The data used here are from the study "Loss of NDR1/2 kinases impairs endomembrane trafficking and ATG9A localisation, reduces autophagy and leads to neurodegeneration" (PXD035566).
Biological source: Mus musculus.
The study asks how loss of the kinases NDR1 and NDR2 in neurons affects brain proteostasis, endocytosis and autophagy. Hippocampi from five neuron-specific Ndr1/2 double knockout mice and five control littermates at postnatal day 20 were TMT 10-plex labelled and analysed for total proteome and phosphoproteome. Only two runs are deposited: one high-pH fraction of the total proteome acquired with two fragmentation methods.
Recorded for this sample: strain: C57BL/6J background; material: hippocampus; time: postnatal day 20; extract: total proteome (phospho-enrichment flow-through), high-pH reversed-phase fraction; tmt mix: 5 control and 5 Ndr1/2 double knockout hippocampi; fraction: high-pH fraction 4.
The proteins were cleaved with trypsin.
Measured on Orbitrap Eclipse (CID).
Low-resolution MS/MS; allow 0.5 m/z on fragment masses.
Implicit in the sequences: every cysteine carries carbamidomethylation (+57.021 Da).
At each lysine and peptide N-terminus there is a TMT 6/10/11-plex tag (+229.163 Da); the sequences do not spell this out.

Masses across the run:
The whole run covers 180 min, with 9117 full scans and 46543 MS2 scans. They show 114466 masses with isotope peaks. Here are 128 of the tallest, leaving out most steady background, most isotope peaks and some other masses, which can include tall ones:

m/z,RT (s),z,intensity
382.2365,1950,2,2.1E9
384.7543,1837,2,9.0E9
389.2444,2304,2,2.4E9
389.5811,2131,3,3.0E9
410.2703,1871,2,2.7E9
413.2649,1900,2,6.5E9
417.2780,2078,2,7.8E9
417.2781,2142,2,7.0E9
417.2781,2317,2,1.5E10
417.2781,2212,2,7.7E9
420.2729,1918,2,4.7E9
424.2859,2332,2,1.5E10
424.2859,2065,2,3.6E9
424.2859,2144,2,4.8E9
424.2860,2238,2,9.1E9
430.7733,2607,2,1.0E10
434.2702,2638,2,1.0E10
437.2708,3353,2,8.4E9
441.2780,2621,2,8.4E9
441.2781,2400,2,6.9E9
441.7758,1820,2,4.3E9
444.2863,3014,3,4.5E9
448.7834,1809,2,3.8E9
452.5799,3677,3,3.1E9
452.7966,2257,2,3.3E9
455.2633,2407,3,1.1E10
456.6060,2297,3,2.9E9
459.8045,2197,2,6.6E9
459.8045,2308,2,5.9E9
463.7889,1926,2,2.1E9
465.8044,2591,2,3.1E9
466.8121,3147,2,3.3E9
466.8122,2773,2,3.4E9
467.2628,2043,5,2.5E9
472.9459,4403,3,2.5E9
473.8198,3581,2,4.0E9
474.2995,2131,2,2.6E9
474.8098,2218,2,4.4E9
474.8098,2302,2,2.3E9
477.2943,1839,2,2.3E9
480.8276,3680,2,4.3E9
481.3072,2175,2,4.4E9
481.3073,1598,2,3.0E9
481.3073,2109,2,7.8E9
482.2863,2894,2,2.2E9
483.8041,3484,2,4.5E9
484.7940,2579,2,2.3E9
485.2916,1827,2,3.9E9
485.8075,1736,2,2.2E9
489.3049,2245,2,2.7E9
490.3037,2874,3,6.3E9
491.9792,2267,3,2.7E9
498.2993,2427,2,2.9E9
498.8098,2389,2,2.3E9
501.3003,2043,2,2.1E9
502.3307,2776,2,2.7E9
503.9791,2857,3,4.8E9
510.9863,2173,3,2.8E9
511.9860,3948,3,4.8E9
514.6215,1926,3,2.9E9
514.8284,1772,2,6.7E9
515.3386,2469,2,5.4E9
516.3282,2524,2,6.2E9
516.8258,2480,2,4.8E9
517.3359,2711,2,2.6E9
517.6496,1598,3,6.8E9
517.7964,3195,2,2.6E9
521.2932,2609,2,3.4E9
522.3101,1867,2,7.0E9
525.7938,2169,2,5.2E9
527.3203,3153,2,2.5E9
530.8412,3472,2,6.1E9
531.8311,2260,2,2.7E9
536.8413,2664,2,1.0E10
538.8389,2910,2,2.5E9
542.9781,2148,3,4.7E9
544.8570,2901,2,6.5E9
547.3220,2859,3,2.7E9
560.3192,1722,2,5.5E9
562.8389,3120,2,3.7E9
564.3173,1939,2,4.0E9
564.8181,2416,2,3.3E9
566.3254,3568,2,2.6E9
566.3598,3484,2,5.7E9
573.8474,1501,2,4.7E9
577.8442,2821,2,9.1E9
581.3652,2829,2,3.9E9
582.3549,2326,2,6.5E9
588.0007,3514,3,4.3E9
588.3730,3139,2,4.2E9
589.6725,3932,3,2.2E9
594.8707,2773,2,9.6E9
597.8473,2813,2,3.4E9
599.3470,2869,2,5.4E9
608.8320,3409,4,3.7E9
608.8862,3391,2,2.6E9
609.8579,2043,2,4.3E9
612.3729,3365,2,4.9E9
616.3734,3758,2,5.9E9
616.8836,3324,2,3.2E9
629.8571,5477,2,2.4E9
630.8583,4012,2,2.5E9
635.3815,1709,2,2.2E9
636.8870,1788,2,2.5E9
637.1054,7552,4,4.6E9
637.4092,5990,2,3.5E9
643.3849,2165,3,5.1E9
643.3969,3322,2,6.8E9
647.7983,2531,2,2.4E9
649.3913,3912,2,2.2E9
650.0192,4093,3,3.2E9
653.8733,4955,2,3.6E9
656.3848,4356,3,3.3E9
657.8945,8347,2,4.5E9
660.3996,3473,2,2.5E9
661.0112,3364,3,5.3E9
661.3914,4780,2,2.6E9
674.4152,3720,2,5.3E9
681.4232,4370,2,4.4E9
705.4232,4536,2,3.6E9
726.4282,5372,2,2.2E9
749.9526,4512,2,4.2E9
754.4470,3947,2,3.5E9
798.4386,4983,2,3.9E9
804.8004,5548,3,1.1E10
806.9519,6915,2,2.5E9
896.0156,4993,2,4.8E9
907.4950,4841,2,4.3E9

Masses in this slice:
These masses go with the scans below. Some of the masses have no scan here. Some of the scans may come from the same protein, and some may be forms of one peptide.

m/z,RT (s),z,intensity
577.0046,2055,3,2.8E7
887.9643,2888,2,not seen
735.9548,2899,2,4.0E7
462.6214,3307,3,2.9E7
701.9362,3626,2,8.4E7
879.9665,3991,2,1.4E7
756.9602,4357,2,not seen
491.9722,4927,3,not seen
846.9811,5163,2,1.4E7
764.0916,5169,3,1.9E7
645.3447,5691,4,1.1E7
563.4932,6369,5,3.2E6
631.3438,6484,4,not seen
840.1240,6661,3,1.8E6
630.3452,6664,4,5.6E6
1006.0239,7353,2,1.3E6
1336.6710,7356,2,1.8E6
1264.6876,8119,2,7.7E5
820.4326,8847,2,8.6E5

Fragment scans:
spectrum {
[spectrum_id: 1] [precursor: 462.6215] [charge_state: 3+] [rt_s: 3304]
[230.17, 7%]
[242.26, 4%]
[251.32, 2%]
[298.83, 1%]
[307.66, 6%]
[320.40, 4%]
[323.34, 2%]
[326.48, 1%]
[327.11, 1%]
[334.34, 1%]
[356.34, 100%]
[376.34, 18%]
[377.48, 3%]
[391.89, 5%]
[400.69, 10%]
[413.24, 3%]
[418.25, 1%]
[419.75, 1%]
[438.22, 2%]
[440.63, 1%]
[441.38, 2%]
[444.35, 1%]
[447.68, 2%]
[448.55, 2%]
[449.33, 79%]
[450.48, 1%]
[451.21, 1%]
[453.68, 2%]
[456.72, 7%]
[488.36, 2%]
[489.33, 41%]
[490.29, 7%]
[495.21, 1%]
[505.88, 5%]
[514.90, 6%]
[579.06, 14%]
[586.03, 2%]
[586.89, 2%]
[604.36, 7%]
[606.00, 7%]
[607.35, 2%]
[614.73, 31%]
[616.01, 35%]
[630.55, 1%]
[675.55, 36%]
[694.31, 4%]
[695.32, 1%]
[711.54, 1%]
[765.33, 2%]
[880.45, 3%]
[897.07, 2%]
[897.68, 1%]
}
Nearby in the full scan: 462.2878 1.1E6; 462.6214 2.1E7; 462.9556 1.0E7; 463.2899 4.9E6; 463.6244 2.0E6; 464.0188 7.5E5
Peak assignments:
b2^2: 242.26
b4^2: 356.34
y1: 376.34
y1 13C: 377.48
b5^2: 391.89
b6^2: 449.33
precursor-H2O^3: 456.72
y2: 489.33
y2 13C: 490.29
b7^2: 505.88
y3: 604.36
y4: 675.55
b6-NH3: 880.45
Interpretation: PRIDADLK [99%]

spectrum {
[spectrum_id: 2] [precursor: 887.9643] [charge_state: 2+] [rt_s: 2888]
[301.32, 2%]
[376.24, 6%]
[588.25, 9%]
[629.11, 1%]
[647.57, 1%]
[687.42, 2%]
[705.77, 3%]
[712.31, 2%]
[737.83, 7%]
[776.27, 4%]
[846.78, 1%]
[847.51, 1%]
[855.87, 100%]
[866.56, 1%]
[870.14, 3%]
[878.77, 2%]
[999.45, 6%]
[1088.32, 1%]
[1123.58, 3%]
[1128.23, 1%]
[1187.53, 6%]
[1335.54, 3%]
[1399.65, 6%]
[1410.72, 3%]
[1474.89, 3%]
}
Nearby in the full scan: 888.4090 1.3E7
Peak assignments:
y1: 376.24
y3: 588.25
y4: 687.42
y11^2: 737.83
b5: 776.27
y7: 999.45
b9: 1187.53
b11: 1399.65
y11: 1474.89
Interpretation: APCAM[+15.9949]PSQVPDK [99%]

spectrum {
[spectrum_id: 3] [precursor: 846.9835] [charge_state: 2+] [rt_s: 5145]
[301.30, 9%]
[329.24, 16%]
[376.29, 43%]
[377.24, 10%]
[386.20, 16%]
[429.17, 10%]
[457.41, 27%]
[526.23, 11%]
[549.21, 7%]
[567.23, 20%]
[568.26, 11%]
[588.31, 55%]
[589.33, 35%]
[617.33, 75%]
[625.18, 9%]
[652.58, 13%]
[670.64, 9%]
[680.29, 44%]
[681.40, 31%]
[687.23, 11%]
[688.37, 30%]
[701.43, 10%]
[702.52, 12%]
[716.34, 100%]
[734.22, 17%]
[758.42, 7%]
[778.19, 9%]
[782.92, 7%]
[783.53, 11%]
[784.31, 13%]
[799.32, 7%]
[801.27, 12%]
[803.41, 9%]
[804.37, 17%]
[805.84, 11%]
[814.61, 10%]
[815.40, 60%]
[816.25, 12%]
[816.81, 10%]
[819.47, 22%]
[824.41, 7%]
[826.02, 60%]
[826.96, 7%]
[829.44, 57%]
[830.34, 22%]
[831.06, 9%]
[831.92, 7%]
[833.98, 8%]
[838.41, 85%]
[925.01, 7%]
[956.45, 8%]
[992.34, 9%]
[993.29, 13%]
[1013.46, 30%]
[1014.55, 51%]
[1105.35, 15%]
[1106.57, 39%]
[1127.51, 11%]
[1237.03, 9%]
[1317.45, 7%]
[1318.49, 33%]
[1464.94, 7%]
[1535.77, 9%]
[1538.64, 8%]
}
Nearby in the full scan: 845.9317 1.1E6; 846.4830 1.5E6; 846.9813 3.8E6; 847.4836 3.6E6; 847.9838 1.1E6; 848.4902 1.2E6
Peak assignments:
y1: 376.29
y1 13C: 377.24
b2-H2O: 386.20
b3-H2O: 549.21
b3: 567.23
y3: 588.31
b4: 680.29
y4: 701.43
y5: 829.44
y5 13C: 830.34
b7: 992.34
y7: 1013.46
b10: 1317.45
Interpretation: SSYLPSQIPDK [98%]

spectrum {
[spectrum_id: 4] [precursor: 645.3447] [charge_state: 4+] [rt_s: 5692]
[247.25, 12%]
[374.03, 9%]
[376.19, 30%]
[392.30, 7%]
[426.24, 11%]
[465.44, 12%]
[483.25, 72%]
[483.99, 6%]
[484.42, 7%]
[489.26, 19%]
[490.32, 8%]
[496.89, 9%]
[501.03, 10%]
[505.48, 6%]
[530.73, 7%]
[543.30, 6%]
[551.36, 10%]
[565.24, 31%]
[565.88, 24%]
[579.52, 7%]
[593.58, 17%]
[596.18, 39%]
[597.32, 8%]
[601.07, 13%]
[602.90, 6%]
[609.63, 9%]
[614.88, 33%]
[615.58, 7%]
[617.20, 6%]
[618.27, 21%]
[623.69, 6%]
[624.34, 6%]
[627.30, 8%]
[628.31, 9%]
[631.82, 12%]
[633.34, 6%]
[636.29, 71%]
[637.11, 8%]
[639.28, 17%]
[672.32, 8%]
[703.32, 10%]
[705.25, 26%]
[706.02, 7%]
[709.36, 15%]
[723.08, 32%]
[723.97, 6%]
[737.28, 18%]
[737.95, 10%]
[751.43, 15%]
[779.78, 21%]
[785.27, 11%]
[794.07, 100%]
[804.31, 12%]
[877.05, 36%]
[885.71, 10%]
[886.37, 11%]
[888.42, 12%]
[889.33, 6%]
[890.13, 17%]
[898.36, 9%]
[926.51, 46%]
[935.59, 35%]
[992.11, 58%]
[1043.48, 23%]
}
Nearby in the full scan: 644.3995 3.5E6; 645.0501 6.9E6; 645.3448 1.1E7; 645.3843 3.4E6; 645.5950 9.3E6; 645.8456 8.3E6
Peak assignments:
y4: 426.24
y5: 483.25
y10^2: 496.89
y6: 596.18
y6 13C: 597.32
y13^2: 703.32
y7: 709.36
b12^2: 737.28
b13^2: 794.07
b15-H2O^2: 877.05
b15^2: 886.37
b16-H2O^2: 926.51
b16^2: 935.59
b17^2: 992.11
b9-NH3 or y20-H2O^2: 1043.48
Interpretation: SASAEAANEIHYIPSVLIGGHGR [90%]

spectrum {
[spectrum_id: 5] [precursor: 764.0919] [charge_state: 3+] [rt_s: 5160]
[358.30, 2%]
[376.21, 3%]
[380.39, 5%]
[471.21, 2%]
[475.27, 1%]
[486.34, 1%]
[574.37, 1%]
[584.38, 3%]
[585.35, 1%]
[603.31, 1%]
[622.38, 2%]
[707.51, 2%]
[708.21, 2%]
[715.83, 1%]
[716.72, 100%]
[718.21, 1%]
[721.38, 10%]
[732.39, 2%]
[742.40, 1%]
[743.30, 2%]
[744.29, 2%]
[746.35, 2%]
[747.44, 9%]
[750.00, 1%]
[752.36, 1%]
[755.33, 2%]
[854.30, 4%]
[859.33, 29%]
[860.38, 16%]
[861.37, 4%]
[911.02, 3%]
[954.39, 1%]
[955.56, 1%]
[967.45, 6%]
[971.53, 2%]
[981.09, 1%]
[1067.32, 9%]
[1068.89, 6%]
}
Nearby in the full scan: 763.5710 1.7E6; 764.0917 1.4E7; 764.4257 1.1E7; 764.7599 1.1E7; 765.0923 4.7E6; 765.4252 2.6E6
Peak assignments:
y1: 376.21
y4^2: 380.39
b2: 471.21
b3: 584.38
y10^2: 716.72
b5: 859.33
b5 13C: 860.38
y6: 971.53
Interpretation: QLICDPSYIPDRVQK [99%]

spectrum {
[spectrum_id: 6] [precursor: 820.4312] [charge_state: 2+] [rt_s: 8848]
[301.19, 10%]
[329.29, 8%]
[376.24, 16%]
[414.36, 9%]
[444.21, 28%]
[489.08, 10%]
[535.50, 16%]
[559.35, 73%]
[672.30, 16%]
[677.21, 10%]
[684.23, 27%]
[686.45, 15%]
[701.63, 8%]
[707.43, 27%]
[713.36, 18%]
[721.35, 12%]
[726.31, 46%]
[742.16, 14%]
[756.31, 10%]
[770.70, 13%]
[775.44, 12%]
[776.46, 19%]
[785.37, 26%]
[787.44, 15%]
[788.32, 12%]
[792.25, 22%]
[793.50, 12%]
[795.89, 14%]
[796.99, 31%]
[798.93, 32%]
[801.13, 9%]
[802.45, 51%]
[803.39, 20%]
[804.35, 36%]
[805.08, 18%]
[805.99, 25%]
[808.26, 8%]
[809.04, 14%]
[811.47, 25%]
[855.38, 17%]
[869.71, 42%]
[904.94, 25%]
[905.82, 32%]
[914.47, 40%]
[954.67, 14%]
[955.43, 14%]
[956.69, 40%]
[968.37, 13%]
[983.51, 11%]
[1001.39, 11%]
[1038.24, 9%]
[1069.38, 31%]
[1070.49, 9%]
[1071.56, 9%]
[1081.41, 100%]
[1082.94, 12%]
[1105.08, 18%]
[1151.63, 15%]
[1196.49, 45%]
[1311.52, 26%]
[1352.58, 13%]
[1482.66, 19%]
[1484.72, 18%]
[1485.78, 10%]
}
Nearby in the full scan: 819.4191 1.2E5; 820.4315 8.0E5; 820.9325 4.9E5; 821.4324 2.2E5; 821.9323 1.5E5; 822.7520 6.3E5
Peak assignments:
a1: 301.19
b1: 329.29
b2: 444.21
b3: 559.35
b4: 672.30
y6: 726.31
b5: 785.37
precursor-H2O^2: 811.47
y7: 855.38
b6: 914.47
y8: 968.37
b7-H2O: 983.51
b7: 1001.39
y9: 1081.41
y10: 1196.49
y11: 1311.52
b10: 1352.58
Interpretation: VDDLLESYMGIR [99%]

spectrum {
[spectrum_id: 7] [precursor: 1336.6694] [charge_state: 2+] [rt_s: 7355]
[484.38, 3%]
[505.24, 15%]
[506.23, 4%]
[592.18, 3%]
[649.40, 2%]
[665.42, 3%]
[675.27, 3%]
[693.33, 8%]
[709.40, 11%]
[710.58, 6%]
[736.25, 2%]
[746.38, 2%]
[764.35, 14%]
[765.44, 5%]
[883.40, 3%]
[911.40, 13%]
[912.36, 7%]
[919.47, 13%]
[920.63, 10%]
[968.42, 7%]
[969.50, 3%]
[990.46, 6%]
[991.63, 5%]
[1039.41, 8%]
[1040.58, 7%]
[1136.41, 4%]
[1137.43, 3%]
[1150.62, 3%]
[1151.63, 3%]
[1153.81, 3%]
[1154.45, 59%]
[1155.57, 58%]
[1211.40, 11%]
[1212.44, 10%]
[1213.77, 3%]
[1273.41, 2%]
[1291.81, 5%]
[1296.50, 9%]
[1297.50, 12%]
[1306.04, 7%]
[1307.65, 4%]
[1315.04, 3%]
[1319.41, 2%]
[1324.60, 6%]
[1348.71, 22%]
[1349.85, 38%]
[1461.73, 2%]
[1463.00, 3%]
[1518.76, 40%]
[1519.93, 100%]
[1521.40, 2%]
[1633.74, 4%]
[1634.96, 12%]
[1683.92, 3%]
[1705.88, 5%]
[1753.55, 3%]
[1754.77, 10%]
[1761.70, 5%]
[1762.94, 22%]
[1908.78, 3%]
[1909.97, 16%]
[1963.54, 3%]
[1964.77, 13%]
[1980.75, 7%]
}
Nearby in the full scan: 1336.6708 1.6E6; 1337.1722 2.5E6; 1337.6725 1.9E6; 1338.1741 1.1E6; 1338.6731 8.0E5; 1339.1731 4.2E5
Peak assignments:
y4: 484.38
b2: 505.24
b2 13C: 506.23
b3: 592.18
a4: 665.42
b4-H2O: 675.27
b4: 693.33
y6: 709.40
y6 13C: 710.58
a5: 736.25
b5-H2O: 746.38
b5: 764.35
b5 13C: 765.44
a6: 883.40
b6: 911.40
b6 13C: 912.36
y8: 919.47
y8 13C: 920.63
b7: 968.42
b7 13C: 969.50
b8: 1039.41
b8 13C: 1040.58
b9-H2O: 1136.41
y10: 1150.62
y10 13C: 1151.63
b9: 1154.45
b10: 1211.40
a11: 1296.50
b11: 1324.60
y12: 1348.71
y13: 1461.73
y14: 1518.76
y15: 1633.74
Interpretation: CDSTAFGADGLPTCAPLPQPVLR [99%]

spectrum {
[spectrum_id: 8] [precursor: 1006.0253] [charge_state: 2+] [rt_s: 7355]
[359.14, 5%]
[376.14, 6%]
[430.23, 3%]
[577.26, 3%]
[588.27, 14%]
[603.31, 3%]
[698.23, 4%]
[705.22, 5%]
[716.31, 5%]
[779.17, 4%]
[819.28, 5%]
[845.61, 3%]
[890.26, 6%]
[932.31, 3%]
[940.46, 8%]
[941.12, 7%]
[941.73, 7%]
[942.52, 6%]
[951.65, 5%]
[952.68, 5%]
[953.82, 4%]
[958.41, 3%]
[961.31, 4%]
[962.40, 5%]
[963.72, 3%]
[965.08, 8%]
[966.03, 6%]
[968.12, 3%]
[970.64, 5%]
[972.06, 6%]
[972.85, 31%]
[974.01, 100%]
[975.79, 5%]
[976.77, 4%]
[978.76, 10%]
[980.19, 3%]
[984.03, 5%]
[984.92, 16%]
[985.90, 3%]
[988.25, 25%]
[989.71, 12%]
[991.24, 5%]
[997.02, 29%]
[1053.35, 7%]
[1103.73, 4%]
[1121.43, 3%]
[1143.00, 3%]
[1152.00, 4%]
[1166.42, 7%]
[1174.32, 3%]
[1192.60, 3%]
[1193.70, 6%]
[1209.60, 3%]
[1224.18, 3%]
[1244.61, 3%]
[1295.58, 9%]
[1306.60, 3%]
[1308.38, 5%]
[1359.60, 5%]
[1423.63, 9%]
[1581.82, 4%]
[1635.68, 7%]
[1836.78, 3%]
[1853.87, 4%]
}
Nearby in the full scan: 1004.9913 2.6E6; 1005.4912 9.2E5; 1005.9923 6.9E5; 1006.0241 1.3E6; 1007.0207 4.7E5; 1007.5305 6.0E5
Peak assignments: no assignments
Interpretation: none found

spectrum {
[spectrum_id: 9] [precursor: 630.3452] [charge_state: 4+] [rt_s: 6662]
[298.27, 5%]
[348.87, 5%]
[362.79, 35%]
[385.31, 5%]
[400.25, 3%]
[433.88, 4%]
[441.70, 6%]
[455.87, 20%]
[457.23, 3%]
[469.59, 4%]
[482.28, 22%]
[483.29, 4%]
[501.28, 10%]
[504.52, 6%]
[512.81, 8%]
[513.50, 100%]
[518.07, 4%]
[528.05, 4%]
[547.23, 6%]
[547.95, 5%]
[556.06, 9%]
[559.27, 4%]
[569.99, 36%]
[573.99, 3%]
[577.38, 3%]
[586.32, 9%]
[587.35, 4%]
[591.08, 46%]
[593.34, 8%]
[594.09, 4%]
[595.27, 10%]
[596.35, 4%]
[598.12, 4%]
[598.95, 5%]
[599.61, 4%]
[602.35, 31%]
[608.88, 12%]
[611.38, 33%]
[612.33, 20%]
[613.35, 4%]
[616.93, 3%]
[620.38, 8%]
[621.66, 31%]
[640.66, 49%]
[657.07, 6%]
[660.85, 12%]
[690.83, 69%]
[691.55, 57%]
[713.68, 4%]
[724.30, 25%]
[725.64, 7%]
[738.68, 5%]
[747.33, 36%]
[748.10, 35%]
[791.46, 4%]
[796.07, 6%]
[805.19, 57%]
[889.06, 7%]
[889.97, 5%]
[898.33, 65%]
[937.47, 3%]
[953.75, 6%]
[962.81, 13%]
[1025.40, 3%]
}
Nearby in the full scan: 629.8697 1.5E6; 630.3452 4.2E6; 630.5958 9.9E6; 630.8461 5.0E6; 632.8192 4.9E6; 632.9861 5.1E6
Peak assignments:
b4^2: 362.79
y3: 385.31
b5^2: 455.87
b2: 482.28
b2 13C: 483.29
b6^2: 513.50
y9^2: 547.23
b7^2: 569.99
y10^2: 591.08
b3: 595.27
b8^2: 620.38
y11^2: 640.66
b9-H2O^2: 660.85
y12^2: 690.83
b4: 724.30
y13^2: 747.33
b11^2: 791.46
y14^2: 805.19
y15^2: 898.33
y8: 937.47
y16^2: 962.81
b6: 1025.40
Interpretation: DHLEWDLTVSRPLNVELPR [99%]

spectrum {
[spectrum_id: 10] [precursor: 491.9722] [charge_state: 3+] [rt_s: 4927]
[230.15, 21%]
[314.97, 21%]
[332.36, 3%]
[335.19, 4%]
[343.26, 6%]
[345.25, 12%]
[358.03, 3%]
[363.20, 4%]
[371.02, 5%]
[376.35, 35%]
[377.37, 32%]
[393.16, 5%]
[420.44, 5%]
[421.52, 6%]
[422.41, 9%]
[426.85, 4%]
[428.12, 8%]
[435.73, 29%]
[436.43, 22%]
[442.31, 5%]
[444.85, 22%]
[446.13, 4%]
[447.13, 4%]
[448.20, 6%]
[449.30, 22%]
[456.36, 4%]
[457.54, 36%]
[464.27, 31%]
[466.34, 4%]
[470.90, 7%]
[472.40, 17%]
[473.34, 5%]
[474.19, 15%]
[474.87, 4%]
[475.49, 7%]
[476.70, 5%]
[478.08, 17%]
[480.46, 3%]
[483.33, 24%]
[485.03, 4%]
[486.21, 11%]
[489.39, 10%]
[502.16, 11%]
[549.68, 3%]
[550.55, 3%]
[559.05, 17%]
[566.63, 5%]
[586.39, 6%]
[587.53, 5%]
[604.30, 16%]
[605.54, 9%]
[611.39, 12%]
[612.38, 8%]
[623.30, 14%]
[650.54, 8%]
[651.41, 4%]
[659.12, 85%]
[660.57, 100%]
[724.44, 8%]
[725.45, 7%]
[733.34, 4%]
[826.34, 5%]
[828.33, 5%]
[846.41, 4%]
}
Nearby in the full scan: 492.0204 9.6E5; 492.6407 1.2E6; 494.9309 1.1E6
Peak assignments:
b3^2: 314.97
b1: 343.26
y1: 376.35
b5^2: 435.73
b2 or y2-NH3: 472.40
precursor-H2O^3: 486.21
y2: 489.39
y6^2: 502.16
y3-H2O: 586.39
y3: 604.30
b3-NH3: 611.39
y4: 733.34
y5: 846.41
Interpretation: LERLEDLK [95%]

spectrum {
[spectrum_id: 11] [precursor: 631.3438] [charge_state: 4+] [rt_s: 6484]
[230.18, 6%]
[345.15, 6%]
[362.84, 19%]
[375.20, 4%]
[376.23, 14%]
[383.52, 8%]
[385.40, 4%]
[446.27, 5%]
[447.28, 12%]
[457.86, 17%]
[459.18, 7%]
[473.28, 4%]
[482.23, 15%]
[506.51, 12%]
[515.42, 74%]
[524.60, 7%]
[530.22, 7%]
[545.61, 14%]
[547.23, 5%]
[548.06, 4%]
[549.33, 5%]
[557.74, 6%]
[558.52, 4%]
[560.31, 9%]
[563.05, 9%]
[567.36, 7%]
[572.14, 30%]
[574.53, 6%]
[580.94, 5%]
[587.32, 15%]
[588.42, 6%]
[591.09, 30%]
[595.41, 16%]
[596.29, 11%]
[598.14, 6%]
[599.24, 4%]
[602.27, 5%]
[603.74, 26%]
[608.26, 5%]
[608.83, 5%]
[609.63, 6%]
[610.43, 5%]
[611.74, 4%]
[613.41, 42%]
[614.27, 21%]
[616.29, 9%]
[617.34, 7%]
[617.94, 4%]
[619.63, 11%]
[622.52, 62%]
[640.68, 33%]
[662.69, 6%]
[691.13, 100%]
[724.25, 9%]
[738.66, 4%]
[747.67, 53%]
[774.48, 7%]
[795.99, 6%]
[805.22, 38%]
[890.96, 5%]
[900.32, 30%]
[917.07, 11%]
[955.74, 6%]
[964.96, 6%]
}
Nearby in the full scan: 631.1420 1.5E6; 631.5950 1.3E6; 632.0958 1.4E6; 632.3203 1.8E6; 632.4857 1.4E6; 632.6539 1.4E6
Relative to scan 9, the neutral mass is about 3.99 Da heavier. The peaks in common include scan 9's b4, b4^2, y3, y10^2, y11^2, y12^2, y13^2 and y14^2. Moved by the same mass, divided by the ion's charge: scan 9's b5^2 to 457.86, b6^2 to 515.42, b7^2 to 572.14, b8^2 to 622.52, y15^2 to 900.32.
Peak assignments:
b1: 345.15
b4^2: 362.84
y3: 385.40
b5^2: 457.86
b2: 482.23
b6^2: 515.42
a3: 567.36
b7^2: 572.14
y10^2: 591.09
b3: 595.41
y5: 613.41
y5 13C: 614.27
b8^2: 622.52
y11^2: 640.68
y12^2: 691.13
b4: 724.25
y13^2: 747.67
y14^2: 805.22
y15^2: 900.32
Interpretation: DHLEW[+3.9949]DLTVSRPLNVELPR [90%]

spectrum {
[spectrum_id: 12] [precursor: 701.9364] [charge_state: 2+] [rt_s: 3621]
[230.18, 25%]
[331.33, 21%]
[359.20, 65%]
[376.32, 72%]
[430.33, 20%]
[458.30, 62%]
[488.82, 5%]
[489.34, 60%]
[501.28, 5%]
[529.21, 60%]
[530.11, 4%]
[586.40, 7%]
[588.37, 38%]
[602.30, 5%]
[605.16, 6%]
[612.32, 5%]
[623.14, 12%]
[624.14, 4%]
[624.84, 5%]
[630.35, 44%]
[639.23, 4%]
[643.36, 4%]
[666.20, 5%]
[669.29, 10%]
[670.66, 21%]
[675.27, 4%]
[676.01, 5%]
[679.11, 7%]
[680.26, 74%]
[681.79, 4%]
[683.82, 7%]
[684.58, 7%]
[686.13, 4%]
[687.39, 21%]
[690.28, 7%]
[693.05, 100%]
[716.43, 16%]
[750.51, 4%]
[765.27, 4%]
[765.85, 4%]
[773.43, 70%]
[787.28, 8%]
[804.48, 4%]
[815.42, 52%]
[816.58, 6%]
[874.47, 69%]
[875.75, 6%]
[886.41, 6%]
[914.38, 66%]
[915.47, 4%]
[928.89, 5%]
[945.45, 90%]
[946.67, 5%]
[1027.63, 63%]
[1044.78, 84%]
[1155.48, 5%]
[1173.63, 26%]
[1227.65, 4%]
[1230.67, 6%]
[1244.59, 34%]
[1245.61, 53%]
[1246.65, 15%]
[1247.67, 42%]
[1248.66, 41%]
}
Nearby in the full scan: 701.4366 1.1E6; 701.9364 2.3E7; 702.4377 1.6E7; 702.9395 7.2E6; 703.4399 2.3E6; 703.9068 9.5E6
Peak assignments:
a1: 331.33
b1: 359.20
y1: 376.32
a2: 430.33
b2: 458.30
y2: 489.34
a3: 501.28
b3: 529.21
b3 13C: 530.11
y3: 588.37
a4: 602.30
b4-H2O: 612.32
b4: 630.35
b5-H2O: 669.29
b5: 687.39
precursor-H2O^2: 693.05
y4: 716.43
y5: 773.43
b6: 815.42
b6 13C: 816.58
y6: 874.47
a7: 886.41
b7: 914.38
b7 13C: 915.47
y7: 945.45
b8: 1027.63
y8: 1044.78
Interpretation: EVATGQVLK [99%]

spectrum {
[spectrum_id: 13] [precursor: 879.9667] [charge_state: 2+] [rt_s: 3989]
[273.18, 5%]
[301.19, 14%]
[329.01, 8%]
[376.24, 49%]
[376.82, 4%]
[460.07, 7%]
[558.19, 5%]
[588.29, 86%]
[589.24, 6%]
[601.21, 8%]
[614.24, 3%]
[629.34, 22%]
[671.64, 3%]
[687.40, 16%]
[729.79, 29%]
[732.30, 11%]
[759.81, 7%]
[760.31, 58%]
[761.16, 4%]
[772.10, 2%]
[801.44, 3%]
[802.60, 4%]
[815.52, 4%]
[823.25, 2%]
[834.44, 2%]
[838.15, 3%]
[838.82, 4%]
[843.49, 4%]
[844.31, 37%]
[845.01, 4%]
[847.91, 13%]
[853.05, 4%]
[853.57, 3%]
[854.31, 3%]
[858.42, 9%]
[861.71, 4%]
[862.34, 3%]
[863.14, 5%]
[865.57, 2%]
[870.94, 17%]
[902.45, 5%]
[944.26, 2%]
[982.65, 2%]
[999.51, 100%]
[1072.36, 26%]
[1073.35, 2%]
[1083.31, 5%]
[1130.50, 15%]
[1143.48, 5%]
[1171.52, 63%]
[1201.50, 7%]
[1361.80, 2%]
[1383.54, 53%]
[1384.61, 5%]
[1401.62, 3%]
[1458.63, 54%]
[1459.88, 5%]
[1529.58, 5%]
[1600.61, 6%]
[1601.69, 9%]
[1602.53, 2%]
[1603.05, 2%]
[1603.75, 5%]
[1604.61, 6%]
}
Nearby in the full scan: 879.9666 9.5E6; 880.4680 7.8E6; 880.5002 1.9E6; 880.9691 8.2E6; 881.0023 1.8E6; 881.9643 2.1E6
Against scan 2, the neutral mass is about 16.00 Da lighter. The peaks in common include that scan's y1, y3, y4 and y7. Shifted by that mass, divided by the ion's charge: that scan's b5 to 760.31, b9 to 1171.52, b11 to 1383.54, y11 to 1458.63, y11^2 to 729.79.
Peak assignments:
a1: 273.18
b1: 301.19
y1: 376.24
b3: 558.19
y3: 588.29
y3 13C: 589.24
a4 or y9^2: 601.21
b4: 629.34
y4: 687.40
y11^2: 729.79
a5: 732.30
b5: 760.31
b5 13C: 761.16
y5: 815.52
precursor-H2O^2: 870.94
y6: 902.45
b7: 944.26
y7: 999.51
b8: 1072.36
b8 13C: 1073.35
y8: 1130.50
a9: 1143.48
b9: 1171.52
y9: 1201.50
b11: 1383.54
b11 13C: 1384.61
y11: 1458.63
Interpretation: APCAMPSQVPDK [99%]

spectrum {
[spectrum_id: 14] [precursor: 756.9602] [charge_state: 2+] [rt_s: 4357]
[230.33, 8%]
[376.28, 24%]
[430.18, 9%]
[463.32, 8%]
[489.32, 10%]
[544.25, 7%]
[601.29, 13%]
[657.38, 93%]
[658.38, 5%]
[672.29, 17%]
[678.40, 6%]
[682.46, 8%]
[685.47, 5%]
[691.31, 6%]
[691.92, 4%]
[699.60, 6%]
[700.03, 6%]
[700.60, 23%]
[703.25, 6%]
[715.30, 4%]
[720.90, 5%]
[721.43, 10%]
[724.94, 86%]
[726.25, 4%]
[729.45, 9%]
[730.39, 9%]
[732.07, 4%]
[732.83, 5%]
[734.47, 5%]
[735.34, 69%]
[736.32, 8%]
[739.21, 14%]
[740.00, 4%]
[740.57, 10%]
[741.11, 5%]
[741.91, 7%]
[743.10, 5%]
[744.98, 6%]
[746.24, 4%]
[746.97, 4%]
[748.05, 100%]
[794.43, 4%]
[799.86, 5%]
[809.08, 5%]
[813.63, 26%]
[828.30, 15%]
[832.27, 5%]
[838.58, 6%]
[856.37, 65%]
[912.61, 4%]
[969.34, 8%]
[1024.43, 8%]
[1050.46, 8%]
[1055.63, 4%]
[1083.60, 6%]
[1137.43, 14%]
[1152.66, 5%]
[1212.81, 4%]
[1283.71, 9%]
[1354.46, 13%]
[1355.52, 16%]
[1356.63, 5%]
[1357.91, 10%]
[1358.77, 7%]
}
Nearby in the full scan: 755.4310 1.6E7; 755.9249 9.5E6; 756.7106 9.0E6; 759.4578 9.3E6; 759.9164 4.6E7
Peak assignments:
y1: 376.28
b2: 430.18
y2: 489.32
b3: 544.25
b4: 601.29
y4: 657.38
y4 13C: 658.38
b5-H2O: 682.46
a6: 729.45
precursor-H2O^2: 748.05
y6: 813.63
b7: 856.37
y7: 912.61
b9: 1024.43
y9: 1083.60
y10: 1212.81
Interpretation: AENGVGVPAIK [99%]

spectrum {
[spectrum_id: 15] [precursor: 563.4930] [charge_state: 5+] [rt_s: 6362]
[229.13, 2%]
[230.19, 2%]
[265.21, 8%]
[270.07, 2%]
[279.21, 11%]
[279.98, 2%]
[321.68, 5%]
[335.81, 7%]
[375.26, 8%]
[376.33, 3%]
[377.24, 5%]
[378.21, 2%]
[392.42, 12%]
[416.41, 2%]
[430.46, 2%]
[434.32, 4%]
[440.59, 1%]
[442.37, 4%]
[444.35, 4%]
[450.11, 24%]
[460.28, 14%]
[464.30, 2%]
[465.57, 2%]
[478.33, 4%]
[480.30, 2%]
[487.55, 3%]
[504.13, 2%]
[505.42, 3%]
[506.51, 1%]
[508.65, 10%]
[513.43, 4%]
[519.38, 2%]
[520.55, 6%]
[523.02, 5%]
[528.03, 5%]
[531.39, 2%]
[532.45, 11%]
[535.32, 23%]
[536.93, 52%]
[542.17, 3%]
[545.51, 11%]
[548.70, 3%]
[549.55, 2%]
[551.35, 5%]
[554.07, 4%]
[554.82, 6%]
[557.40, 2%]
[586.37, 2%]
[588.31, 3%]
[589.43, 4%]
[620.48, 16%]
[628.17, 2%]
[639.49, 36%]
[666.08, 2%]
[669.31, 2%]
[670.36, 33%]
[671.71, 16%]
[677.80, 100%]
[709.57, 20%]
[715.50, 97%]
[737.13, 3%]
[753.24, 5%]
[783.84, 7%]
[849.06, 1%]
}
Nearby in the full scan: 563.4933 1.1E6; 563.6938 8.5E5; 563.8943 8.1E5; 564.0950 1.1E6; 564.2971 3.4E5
Peak assignments:
b3^2: 279.21
b5^2: 392.42
y3: 416.41
b2: 460.28
y4-H2O: 535.32
y14^3: 620.48
y15^3: 639.49
b4: 670.36
y16^3: 677.80
y17-H2O^3: 709.57
y17^3: 715.50
Interpretation: ETPILDGYEYDITDLRHHLQR [99%]

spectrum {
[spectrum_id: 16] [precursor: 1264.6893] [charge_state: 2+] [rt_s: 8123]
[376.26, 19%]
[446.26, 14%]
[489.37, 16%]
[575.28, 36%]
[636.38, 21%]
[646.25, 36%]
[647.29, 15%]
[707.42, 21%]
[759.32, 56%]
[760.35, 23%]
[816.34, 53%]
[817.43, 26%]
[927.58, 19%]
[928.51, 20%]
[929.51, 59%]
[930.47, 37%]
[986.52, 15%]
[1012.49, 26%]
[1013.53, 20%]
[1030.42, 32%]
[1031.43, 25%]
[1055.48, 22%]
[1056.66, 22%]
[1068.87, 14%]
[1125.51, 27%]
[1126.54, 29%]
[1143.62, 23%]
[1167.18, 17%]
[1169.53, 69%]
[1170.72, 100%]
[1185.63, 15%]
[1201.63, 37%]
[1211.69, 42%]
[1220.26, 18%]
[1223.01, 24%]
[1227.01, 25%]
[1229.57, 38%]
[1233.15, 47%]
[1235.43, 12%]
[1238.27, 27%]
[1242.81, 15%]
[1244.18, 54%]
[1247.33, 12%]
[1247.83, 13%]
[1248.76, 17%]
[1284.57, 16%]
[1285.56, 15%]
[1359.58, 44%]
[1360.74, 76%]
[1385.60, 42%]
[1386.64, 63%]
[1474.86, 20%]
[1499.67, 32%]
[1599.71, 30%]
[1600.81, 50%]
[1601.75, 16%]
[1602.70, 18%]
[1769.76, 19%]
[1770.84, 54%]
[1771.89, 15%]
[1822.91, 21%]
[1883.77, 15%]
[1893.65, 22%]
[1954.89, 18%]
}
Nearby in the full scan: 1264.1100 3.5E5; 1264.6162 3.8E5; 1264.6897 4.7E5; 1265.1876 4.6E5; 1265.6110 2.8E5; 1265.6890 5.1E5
Peak assignments:
y1: 376.26
y2: 489.37
b3: 575.28
y3: 636.38
b4: 646.25
b4 13C: 647.29
y4: 707.42
b5: 759.32
b5 13C: 760.35
b6: 816.34
b6 13C: 817.43
y6: 927.58
b7: 929.51
b7 13C: 930.47
b8-H2O: 1012.49
b8-H2O 13C: 1013.53
b8: 1030.42
b8 13C: 1031.43
y8: 1055.48
b9-H2O: 1125.51
b9-NH3: 1126.54
b9: 1143.62
y9: 1169.53
y10: 1284.57
y10 13C: 1285.56
b11: 1359.58
y11: 1385.60
y13: 1599.71
b14: 1601.75
b14 13C: 1602.70
y15: 1769.76
Interpretation: TEDALGLTITDNGAGYAFIK [80%]; alternatively SEEALGLTITDNGAGYAFIK [10%]
The evidence is split between these peptides.

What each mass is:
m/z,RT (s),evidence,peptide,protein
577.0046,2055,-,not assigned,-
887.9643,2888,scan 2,APCAM[+15.9949]PSQVPDK,Astn1
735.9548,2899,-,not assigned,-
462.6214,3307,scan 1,PRIDADLK,Gmpr
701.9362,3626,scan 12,EVATGQVLK,Astn1
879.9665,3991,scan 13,APCAMPSQVPDK,Astn1
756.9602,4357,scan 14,AENGVGVPAIK,Mdga1
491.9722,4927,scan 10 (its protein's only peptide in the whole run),LERLEDLK,gag-pro-pol (rests on one peptide)
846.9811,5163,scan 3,SSYLPSQIPDK,Peak1
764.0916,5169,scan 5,QLICDPSYIPDRVQK,Gdi1
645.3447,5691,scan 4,SASAEAANEIHYIPSVLIGGHGR,Astn1
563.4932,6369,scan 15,ETPILDGYEYDITDLRHHLQR,Astn1
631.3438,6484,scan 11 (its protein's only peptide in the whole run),DHLEW[+3.9949]DLTVSRPLNVELPR,Porcn (rests on one peptide)
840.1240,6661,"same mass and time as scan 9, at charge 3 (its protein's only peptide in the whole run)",DHLEWDLTVSRPLNVELPR,Porcn (rests on one peptide)
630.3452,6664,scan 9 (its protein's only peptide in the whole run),DHLEWDLTVSRPLNVELPR,Porcn (rests on one peptide)
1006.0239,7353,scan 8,not assigned,-
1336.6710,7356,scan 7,CDSTAFGADGLPTCAPLPQPVLR,Astn1
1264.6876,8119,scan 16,TEDALGLTITDNGAGYAFIK (uncertain),-
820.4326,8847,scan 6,VDDLLESYMGIR,Gipc1 (or a close relative)

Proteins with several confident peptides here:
- Scans 2, 4, 7, 12, 13 and 15: 5 peptides of Astrotactin-1 (Astn1, Q61137). These scans cover residues 192-214, 235-255, 746-754, 1013-1035 and 1099-1110 of its 1302 residues.